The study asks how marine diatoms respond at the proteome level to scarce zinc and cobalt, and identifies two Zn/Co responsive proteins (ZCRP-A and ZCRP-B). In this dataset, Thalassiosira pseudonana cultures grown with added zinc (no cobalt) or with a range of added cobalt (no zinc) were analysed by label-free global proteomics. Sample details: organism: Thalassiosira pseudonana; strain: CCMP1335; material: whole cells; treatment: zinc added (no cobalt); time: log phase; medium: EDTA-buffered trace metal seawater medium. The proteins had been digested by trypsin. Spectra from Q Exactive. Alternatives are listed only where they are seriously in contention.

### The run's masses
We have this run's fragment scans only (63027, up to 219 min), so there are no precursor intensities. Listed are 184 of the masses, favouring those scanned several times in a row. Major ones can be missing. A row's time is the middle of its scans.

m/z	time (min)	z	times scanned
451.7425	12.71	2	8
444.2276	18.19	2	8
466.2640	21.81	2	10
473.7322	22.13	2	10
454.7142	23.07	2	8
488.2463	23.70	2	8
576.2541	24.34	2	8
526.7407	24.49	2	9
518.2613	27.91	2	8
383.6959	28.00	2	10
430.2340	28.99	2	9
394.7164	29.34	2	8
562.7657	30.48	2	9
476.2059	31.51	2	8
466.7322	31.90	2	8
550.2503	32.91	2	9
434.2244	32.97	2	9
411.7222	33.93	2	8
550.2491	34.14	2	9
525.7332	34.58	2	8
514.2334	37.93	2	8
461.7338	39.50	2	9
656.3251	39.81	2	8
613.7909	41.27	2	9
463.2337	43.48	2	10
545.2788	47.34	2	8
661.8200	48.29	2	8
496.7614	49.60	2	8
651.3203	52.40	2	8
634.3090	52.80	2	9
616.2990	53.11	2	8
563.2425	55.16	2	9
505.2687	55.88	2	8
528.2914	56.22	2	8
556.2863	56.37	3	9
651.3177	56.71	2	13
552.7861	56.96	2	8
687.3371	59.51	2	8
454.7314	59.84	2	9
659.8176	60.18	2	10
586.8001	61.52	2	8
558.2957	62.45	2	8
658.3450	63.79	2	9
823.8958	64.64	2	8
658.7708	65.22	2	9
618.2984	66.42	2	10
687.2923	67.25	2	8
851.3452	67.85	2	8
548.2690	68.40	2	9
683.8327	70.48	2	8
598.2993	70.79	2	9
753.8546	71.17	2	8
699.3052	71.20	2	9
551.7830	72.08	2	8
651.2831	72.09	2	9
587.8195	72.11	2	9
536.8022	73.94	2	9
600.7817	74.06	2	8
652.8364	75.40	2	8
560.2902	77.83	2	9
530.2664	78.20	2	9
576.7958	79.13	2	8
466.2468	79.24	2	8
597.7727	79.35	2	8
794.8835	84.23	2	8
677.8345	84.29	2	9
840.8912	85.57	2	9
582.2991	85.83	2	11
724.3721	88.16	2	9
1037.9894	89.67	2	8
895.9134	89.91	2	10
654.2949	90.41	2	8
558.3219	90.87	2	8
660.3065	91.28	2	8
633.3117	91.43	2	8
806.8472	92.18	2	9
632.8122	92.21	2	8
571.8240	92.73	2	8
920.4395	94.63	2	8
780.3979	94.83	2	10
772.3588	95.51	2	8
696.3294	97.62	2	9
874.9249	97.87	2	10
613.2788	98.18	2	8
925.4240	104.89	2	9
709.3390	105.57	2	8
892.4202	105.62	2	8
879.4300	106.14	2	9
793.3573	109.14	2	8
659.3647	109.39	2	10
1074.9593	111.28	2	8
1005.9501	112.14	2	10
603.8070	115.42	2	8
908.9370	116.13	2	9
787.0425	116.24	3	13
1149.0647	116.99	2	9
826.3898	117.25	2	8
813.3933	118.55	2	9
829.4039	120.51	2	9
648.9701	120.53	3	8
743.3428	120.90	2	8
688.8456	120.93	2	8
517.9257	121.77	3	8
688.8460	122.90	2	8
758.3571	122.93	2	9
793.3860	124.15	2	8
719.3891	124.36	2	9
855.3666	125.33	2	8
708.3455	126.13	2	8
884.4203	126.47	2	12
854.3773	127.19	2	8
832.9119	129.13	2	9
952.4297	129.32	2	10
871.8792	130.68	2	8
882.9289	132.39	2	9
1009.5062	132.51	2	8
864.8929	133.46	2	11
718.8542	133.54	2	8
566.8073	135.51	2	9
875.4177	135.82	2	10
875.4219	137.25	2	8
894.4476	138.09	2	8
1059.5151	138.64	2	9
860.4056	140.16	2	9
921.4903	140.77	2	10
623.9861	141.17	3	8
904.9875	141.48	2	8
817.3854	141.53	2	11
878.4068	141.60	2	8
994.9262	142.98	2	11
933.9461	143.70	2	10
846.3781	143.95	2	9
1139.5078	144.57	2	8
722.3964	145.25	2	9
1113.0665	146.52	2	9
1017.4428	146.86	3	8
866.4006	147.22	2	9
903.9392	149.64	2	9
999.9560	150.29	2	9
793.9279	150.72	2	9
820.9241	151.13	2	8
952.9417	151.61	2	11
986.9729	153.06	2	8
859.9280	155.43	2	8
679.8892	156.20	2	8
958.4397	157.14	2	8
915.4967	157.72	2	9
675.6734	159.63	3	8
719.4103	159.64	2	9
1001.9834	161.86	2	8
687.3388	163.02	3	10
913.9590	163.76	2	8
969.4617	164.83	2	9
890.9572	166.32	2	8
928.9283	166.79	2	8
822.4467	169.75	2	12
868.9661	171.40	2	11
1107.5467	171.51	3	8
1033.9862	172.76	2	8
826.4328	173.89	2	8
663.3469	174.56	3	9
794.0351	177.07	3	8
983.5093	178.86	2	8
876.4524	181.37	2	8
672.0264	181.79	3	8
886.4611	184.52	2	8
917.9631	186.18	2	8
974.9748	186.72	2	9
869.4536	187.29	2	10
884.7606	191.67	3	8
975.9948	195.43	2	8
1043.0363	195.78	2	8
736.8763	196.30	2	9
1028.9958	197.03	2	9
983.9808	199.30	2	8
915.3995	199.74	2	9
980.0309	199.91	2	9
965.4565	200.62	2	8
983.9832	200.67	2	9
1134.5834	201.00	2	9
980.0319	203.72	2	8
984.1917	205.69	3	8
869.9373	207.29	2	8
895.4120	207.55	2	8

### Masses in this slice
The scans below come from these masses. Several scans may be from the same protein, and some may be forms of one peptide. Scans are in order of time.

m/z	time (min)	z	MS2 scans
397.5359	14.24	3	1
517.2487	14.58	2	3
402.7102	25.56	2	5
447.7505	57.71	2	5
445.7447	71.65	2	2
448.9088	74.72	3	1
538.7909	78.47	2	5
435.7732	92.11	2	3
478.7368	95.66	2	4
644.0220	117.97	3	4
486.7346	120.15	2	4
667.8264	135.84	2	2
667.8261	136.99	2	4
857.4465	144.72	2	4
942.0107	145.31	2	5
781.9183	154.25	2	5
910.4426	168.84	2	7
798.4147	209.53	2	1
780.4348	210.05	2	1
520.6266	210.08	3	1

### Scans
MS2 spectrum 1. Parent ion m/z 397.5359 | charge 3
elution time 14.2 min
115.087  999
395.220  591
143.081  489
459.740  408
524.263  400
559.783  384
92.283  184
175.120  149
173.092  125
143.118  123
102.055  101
Fragment matches:
y1 +R 175.12
y7²⁺ 395.22
y8²⁺ +E 459.74
y9²⁺ +E 524.26
y10²⁺ +A 559.78
b2 +AA 143.08
a2 115.09
internal AT 173.09
imm(E) 102.06
Possible identities:
1. AAEEAATTNRR at M+1	confident, 99%

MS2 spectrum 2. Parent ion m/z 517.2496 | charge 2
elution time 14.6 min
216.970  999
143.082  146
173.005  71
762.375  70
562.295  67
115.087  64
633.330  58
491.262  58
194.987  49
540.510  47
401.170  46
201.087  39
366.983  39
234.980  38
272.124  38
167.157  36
Fragment matches:
y4 491.26
y5 +A 562.30
y6 +A 633.33
y7 +E 762.38
b2 +AA 143.08
b3 +E 272.12
b4 +E 401.17
a2 115.09
Possible identities:
1. AAEEAATTNR	confident, 99%

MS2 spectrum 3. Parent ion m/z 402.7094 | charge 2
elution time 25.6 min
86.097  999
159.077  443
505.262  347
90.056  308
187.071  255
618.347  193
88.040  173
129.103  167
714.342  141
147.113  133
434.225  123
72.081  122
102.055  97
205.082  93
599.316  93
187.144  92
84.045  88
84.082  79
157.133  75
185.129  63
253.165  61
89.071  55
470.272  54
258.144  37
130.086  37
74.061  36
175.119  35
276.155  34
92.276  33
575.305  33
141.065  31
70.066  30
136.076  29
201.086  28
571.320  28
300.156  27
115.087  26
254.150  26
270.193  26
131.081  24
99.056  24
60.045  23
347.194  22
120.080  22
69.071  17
Fragment matches:
y1 +K 147.11
y2 +E 276.16
y3 +A 347.19
y4 +S 434.23
y5 +A 505.26
y6 +I 618.35
b2 +DA 187.07
b3 +I 300.16
y1-H2O 129.10
y1-NH3 130.09
y2-H2O 258.14
a1 88.04
a2 159.08
internal AI-CO 157.13
internal AI 185.13
internal AE 201.09
imm(S) 60.05
imm(E-H2O) 84.05
imm(K-NH3) 84.08
imm(L/I) 86.10
imm(E) 102.06
Possible identities:
1. DAIASAEK	confident, 99%

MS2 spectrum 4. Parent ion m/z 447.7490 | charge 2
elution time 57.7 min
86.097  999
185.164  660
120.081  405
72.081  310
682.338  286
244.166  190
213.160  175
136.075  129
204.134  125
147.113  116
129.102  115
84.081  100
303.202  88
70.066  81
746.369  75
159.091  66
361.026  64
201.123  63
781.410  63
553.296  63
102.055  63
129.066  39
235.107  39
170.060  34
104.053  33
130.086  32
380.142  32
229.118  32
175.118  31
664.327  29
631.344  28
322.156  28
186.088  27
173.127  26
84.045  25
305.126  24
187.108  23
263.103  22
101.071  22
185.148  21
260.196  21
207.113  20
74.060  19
Fragment matches:
y1 +K 147.11
y2 +G 204.13
y3 +V 303.20
y5 +SY 553.30
y6 +E 682.34
y7 +V 781.41
b2 +LV 213.16
y1-H2O 129.10
y1-NH3 130.09
y2-NH3 187.11
y6-H2O 664.33
a2 185.16
internal VE-CO 201.12
internal VE 229.12
internal ESY 380.14
imm(V) 72.08
imm(E-H2O) 84.05
imm(K-NH3) 84.08
imm(L/I) 86.10
imm(E) 102.06
imm(Y) 136.08
Possible identities:
1. LVESYVGK	confident, 99%

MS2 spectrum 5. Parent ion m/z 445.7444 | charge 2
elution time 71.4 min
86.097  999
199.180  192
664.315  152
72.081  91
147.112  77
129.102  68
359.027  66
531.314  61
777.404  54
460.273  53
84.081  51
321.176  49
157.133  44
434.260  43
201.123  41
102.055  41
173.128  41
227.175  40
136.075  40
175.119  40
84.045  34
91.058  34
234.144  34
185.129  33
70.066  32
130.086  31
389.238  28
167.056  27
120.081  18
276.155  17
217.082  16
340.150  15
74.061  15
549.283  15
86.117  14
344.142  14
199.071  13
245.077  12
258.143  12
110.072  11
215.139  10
Fragment matches:
y1 +K 147.11
y2 +S 234.14
y3 +S 321.18
y4 +L 434.26
y5 +D 549.28
y6 +D 664.32
y7 +L 777.40
b2 +LL 227.18
y1-H2O 129.10
y1-NH3 130.09
a2 199.18
internal LS-CO 173.13
internal LS 201.12
internal LDD 344.14
imm(K-NH3) 84.08
imm(L/I) 86.10
Possible identities:
1. LLDDLSSK	confident, 99%

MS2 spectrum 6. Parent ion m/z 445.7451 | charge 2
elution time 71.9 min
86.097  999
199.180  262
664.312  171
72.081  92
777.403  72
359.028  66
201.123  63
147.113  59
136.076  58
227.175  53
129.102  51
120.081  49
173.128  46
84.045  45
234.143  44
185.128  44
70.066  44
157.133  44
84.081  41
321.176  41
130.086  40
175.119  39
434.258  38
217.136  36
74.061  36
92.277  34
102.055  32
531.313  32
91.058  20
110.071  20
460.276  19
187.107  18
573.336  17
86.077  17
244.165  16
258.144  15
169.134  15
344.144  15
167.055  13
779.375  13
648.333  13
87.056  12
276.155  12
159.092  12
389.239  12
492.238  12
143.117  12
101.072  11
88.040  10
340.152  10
The same precursor as scan 5. Shared peaks include that scan's b2, y1, y2, y3, y4, y6 and y7.
Fragment matches:
y1 +K 147.11
y2 +S 234.14
y3 +S 321.18
y4 +L 434.26
y6 +DD 664.31
y7 +L 777.40
b2 +LL 227.18
y1-H2O 129.10
y1-NH3 130.09
a2 199.18
internal LS-CO 173.13
internal LS 201.12
internal LDD 344.14
imm(K-NH3) 84.08
imm(L/I) 86.10
imm(D) 88.04
Possible identities:
1. LLDDLSSK	confident, 99%

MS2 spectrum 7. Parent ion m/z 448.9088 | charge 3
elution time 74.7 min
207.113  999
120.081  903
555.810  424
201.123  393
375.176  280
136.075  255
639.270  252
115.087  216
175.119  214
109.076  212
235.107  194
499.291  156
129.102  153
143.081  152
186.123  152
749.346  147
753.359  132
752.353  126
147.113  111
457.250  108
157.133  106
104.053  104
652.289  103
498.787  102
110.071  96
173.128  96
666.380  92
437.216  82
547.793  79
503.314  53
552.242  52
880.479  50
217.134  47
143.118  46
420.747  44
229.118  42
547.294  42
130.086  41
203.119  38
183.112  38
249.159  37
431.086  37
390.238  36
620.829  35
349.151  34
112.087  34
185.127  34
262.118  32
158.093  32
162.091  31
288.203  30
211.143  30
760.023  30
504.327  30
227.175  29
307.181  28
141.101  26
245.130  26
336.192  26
Fragment matches:
y1 +R 175.12
y4 +PQG 457.25
y5²⁺ +R 307.18
y8²⁺ +GAV 420.75
y10²⁺ +VG 498.79
y11²⁺ +N 555.81
b2 +SF 235.11
b3 +N 349.15
y1-NH3 158.09
y9-NH3 880.48
y11-NH3²⁺ 547.29
y12-NH3²⁺ 620.83
a2 207.11
internal FN 262.12
imm(R-NH3) 112.09
imm(F) 120.08
Possible identities:
1. SFNVGGAVRPQGR	confident, 99%
Another precursor seems to contribute: AALSDFDR (2+), giving b2 143.08, y3 437.22, y4 552.24, y5 639.27, y6 752.35

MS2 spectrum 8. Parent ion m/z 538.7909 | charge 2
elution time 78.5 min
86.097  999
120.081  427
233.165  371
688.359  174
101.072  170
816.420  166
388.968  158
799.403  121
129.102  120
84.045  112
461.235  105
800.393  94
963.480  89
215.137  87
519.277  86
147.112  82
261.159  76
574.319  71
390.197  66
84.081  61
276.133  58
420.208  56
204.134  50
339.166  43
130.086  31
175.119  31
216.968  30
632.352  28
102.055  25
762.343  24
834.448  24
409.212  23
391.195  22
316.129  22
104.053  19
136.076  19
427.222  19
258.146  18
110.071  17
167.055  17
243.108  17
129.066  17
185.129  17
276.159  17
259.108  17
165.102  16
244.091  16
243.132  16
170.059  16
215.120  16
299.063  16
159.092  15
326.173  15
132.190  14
Fragment matches:
y1 +K 147.11
y2 +E 276.16
y3 +N 390.20
y4 +A 461.24
y5 +L 574.32
y6 +N 688.36
y7 +Q 816.42
y8 +F 963.48
b2 +IF 261.16
y1-H2O 129.10
y1-NH3 130.09
y2-H2O 258.15
y7-NH3 799.40
a2 233.17
internal LA 185.13
internal QN 243.11
internal NE 244.09
internal FQ 276.13
imm(E-H2O) 84.05
imm(K-NH3) 84.08
imm(L/I) 86.10
imm(Q) 101.07
imm(E) 102.06
imm(F) 120.08
Possible identities:
1. IFQNLANEK	confident, 99%

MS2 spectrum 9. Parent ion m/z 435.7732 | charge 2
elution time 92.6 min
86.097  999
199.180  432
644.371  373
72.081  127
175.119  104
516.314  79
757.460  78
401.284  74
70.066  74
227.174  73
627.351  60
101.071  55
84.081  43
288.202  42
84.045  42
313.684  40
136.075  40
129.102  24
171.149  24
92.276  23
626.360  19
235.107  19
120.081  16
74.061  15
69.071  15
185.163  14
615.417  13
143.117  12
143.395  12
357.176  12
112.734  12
Fragment matches: no ion series assigned
Possible identities: no confident match

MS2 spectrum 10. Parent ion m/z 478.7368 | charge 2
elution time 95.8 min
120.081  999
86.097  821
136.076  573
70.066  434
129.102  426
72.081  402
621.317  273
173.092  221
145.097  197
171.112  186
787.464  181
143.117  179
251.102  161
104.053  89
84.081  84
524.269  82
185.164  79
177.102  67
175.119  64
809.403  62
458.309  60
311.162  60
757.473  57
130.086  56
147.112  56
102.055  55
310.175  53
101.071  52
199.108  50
Fragment matches:
y1 +R 175.12
y4 +FMA 524.27
y5 +P 621.32
y5²⁺ 311.16
b2 +TA 173.09
a2 145.10
imm(P) 70.07
imm(M) 104.05
imm(F) 120.08
imm(Y) 136.08
Possible identities:
1. TAYPFMAR	fairly confident, 95%

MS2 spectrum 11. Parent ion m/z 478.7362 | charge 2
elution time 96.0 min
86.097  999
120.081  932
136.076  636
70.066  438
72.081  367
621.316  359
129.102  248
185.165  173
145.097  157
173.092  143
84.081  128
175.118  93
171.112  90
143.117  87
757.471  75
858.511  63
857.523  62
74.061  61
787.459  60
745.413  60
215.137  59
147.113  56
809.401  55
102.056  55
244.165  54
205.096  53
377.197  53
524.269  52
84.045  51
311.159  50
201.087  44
The same precursor as scan 10 and at about the same time. Recurring here: scan 10's b2, y1, y4, y5 and y5²⁺.
Fragment matches:
y1 +R 175.12
y3 +MA 377.20
y4 +F 524.27
y5 +P 621.32
y5²⁺ 311.16
b2 +TA 173.09
a1 74.06
a2 145.10
imm(P) 70.07
imm(F) 120.08
imm(Y) 136.08
Possible identities:
1. TAYPFMAR	confident, 98%

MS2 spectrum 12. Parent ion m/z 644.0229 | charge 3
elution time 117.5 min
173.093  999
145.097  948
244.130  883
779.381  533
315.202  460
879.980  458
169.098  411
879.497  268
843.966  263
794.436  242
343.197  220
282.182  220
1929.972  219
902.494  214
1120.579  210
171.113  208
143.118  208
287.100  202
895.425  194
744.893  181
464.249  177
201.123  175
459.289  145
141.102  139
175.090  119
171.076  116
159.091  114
Fragment matches:
y4 459.29
y8 902.49
y14²⁺ 744.89
y15²⁺ +V 794.44
y16²⁺ +V 843.97
y17²⁺ +A 879.50
b2 +TA 173.09
b3 +A 244.13
b4 +V 343.20
a2 145.10
a4 315.20
internal AV-CO 143.12
internal AV 171.11
Possible identities:
1. TAAVVALTSVDKADEAQLK	fairly confident, 90%

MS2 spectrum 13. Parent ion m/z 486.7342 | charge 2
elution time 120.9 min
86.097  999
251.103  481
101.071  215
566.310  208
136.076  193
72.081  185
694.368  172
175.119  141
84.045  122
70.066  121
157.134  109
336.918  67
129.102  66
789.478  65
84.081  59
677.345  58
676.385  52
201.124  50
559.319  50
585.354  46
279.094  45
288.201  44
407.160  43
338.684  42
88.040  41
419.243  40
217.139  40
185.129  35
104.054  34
Fragment matches:
y1 +R 175.12
y2 +L 288.20
y3 +M 419.24
y4 +F 566.31
y5 +Q 694.37
b2 +DY 279.09
b3 +Q 407.16
y5-NH3 677.35
a1 88.04
a2 251.10
imm(Q-NH3) 84.05
imm(L/I) 86.10
imm(Q) 101.07
imm(M) 104.05
imm(Y) 136.08
Possible identities:
1. DYQFMLR	confident, 98%

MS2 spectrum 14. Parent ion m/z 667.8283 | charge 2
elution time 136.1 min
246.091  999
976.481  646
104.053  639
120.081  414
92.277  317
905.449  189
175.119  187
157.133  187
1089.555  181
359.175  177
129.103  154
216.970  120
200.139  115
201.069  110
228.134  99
Fragment matches:
y1 +R 175.12
y7 905.45
y8 +A 976.48
y9 +I 1089.56
b2 +MN 246.09
b3 +I 359.18
internal NI-CO 200.14
internal NI 228.13
imm(M) 104.05
Possible identities:
1. MNIADEEILMR	fairly confident, 85%

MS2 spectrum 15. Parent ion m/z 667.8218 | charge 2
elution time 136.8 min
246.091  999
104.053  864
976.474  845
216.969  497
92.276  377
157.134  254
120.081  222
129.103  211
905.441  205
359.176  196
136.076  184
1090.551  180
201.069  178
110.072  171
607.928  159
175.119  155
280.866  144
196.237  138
Same precursor as scan 14. The peaks in common include scan 14's b2, b3, y1, y7 and y8.
Fragment matches:
y1 +R 175.12
y7 905.44
y8 +A 976.47
b2 +MN 246.09
b3 +I 359.18
imm(M) 104.05
Possible identities:
1. MNIADEEILMR	leaning, 75%

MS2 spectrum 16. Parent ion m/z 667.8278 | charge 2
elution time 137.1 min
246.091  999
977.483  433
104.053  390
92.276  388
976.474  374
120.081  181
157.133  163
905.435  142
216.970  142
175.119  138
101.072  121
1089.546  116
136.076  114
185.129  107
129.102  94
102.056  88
Same precursor as scan 14. Recurring here: scan 14's b2, y1, y7, y8 and y9.
Fragment matches:
y1 +R 175.12
y7 905.44
y8 +A 976.47
y9 +I 1089.55
b2 +MN 246.09
internal IA-CO 157.13
internal IA 185.13
imm(E) 102.06
imm(M) 104.05
y8 13C 977.48
Possible identities:
1. MNIADEEILMR	fairly confident, 90%

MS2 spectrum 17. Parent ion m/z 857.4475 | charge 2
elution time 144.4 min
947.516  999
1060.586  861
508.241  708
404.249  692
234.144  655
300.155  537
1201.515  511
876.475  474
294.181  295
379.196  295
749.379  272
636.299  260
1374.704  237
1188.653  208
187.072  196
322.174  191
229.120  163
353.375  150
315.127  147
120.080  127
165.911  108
Fragment matches:
y2 +SK 234.14
y4 +GI 404.25
y8 876.48
y9 +A 947.52
y10 +L 1060.59
y11 +Q 1188.65
y13 +GE 1374.70
b3-H2O 322.17
b4-H2O 379.20
b5-H2O 508.24
b6-H2O 636.30
b7-H2O 749.38
internal GE 187.07
internal LGE 300.16
internal GEQ 315.13
Possible identities:
1. EPLGEQLATEEIGISK	fairly confident, 90%

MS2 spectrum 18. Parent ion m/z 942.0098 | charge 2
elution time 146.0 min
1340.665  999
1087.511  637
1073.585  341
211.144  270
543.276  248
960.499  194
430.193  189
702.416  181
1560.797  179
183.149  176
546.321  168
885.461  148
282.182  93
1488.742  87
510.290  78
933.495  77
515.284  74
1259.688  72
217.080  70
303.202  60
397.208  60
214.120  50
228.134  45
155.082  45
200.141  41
Fragment matches:
y3 +GVK 303.20
y6 +GSV 546.32
y8 +GV 702.42
y10 +EE 960.50
y11 +I 1073.59
y13 +SV 1259.69
y15 +DN 1488.74
y18²⁺ +PIA 885.46
b2 +IP 211.14
b5 +IAD 510.29
a2 183.15
p-NH3²⁺ 933.50
internal GVG 214.12
internal PIA 282.18
internal PIAD 397.21
Possible identities:
1. IPIADNSVIEEGVGSVGVK	confident, 99%

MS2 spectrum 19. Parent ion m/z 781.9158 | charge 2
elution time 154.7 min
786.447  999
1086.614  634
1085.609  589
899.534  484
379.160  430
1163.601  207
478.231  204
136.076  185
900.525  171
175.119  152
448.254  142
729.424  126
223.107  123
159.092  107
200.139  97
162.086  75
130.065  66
Fragment matches:
y1 +R 175.12
y7 729.42
y8 +G 786.45
y9 +L 899.53
y10 +W 1085.61
b3 +SYQ 379.16
b4 +V 478.23
a2 223.11
imm(Y) 136.08
imm(W) 159.09
y10 13C 1086.61
Possible identities:
1. SYQVWLGGSPVLTR	fairly confident, 90%

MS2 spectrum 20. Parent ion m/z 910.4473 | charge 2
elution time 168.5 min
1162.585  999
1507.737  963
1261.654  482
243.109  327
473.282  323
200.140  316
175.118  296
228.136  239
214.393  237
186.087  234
Fragment matches:
y1 +R 175.12
y4 +NAL 473.28
y10 1162.59
y11 +V 1261.65
b2 +AN 186.09
internal IN-CO 200.14
internal IN 228.14
internal NQ 243.11
Possible identities:
1. ANQNMVNDFEAINALR	fairly confident, 90%

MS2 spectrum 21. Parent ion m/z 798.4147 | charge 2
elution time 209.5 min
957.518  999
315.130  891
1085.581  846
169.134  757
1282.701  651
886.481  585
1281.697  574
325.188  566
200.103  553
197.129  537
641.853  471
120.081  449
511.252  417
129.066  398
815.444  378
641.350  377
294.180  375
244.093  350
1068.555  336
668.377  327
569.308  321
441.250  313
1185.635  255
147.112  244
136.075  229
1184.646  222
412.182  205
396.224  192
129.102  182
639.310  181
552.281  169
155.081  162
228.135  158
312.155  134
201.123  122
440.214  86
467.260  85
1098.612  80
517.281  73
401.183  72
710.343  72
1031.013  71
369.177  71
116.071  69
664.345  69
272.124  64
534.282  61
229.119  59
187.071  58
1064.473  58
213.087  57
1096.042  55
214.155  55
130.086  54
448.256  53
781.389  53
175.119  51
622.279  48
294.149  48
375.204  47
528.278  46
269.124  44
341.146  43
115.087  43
Fragment matches:
y1 +K 147.11
y2 +F 294.18
y3 +F 441.25
y4 +Q 569.31
y5 +V 668.38
y6 +F 815.44
y7 +A 886.48
y8 +A 957.52
y9 +Q 1085.58
y10 +V 1184.65
y11 +P 1281.70
y11²⁺ 641.35
b2 +AG 129.07
b3 +A 200.10
b4 +D 315.13
b5 +P 412.18
b6 +V 511.25
b7 +Q 639.31
b8 +A 710.34
b9 +A 781.39
y1-H2O 129.10
y1-NH3 130.09
y4-NH3 552.28
y9-NH3 1068.56
b7-NH3 622.28
internal PV-CO 169.13
internal AD 187.07
internal PV 197.13
internal DP 213.09
internal VQ 228.14
internal GAD 244.09
internal DPV 312.16
internal PVQ 325.19
internal GADP 341.15
internal FVQ 375.20
internal PVQA 396.22
internal DPVQ 440.21
internal PVQAA 467.26
imm(F) 120.08
y11²⁺ 13C 641.85
y11 13C 1282.70
Possible identities:
1. AGADPVQAAFVQFFK	confident, 99%

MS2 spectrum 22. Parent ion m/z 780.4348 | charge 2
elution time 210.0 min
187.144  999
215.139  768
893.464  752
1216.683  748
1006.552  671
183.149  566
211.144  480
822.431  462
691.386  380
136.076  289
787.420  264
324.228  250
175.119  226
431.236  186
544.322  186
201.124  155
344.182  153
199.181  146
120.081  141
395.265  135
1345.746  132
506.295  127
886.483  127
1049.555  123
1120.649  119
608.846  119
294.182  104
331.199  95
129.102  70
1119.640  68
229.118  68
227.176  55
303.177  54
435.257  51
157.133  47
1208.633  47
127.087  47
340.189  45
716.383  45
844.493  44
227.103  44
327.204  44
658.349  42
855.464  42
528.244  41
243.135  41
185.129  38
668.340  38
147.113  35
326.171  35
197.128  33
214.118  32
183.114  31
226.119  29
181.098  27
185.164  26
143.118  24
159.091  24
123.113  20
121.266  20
Fragment matches:
y1 +R 175.12
y2 +Q 303.18
y3 +Q 431.24
y4 +I 544.32
y5 +F 691.39
y6 +M 822.43
y7 +A 893.46
y8 +L 1006.55
y9 +I 1119.64
y10 +P 1216.68
y10²⁺ 608.85
y11 +E 1345.75
b2 +TL 215.14
b3 +E 344.18
b2-H2O 197.13
b3-H2O 326.17
a2 187.14
internal LA-CO 157.13
internal PI-CO 183.15
internal LA 185.13
internal IL-CO 199.18
internal PI 211.14
internal EP 227.10
internal IL 227.18
internal LE 243.14
internal PIL 324.23
internal LEP 340.19
internal PILA 395.27
imm(F) 120.08
Possible identities:
1. TLEPILAMFIQQR	confident, 99%

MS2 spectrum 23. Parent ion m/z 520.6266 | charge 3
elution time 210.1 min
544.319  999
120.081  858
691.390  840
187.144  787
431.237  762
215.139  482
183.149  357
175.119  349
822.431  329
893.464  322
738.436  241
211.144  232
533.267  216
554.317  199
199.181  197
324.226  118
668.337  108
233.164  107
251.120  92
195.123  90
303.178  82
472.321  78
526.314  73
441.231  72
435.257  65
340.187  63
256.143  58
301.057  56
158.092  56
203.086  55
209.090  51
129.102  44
The same neutral mass as scan 22, at another charge and at about the same time. Shared peaks include that scan's b2, y1, y2, y3, y4, y5, y6 and y7.
Fragment matches:
y1 +R 175.12
y2 +Q 303.18
y3 +Q 431.24
y4 +I 544.32
y5 +F 691.39
y6 +M 822.43
y7 +A 893.46
b2 +TL 215.14
b4 +EP 441.23
b5 +I 554.32
b7 +LA 738.44
y1-NH3 158.09
y4-H2O 526.31
a2 187.14
internal PI-CO 183.15
internal AM 203.09
internal PI 211.14
internal PIL 324.23
internal LEP 340.19
imm(F) 120.08
Possible identities:
1. TLEPILAMFIQQR	confident, 99%

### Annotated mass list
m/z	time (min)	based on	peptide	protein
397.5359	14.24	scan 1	AAEEAATTNRR at M+1	RL7
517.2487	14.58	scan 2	AAEEAATTNR	RL7
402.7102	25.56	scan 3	DAIASAEK	RL7
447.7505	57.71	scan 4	LVESYVGK	assimilatory sulfite reductase (ferredoxin) (B8BZI8)
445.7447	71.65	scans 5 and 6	LLDDLSSK	assimilatory sulfite reductase (ferredoxin) (B8BZI8)
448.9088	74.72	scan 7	SFNVGGAVRPQGR	60S ribosomal protein L7a (B5YM44)
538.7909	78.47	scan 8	IFQNLANEK	60S ribosomal protein L7a (B5YM44)
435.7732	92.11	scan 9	unknown	-
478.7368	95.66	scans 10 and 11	TAYPFMAR	assimilatory sulfite reductase (ferredoxin) (B8BZI8)
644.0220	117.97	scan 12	TAAVVALTSVDKADEAQLK	60S ribosomal protein L7a (B5YM44)
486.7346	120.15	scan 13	DYQFMLR	assimilatory sulfite reductase (ferredoxin) (B8BZI8)
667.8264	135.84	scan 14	MNIADEEILMR	assimilatory sulfite reductase (ferredoxin) (B8BZI8)
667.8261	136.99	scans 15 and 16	MNIADEEILMR	assimilatory sulfite reductase (ferredoxin) (B8BZI8)
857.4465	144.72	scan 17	EPLGEQLATEEIGISK	assimilatory sulfite reductase (ferredoxin) (B8BZI8)
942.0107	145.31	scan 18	IPIADNSVIEEGVGSVGVK	RL7
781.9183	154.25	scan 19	SYQVWLGGSPVLTR	assimilatory sulfite reductase (ferredoxin) (B8BZI8)
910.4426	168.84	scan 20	ANQNMVNDFEAINALR	ATP synthase subunit b (B8CCH4)
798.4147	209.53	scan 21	AGADPVQAAFVQFFK	ATP synthase subunit b (B8CCH4)
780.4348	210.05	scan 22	TLEPILAMFIQQR	assimilatory sulfite reductase (ferredoxin) (B8BZI8)
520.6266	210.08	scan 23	TLEPILAMFIQQR	assimilatory sulfite reductase (ferredoxin) (B8BZI8)

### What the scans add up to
- Scans 1, 2, 3 and 18: 4 peptides of RL7, ribosomal protein 7 (RL7, B8BV47, Thalassiosira pseudonana). These scans cover residues 40-47, 54-64 and 158-176 of its 241 residues.
- Scans 4, 5, 6, 10, 11, 13, 14, 16, 17, 19, 22 and 23: 8 peptides of assimilatory sulfite reductase (ferredoxin) (THAPSDRAFT_270365, B8BZI8, Thalassiosira pseudonana). These scans cover residues 117-132, 156-162, 177-184, 429-436, 574-584, 609-630 and 639-651 of its 683 residues. Scan 15 may belong here too.
- Scans 7, 8 and 12: 3 peptides of 60S ribosomal protein L7a (THAPS_269961, B5YM44, Thalassiosira pseudonana). These scans cover residues 32-44 and 192-219 of its 263 residues.
- Scans 20 and 21: 2 peptides of ATP synthase subunit b (THAPSDRAFT_24864, B8CCH4, Thalassiosira pseudonana). These scans cover residues 116-131 and 211-225 of its 274 residues.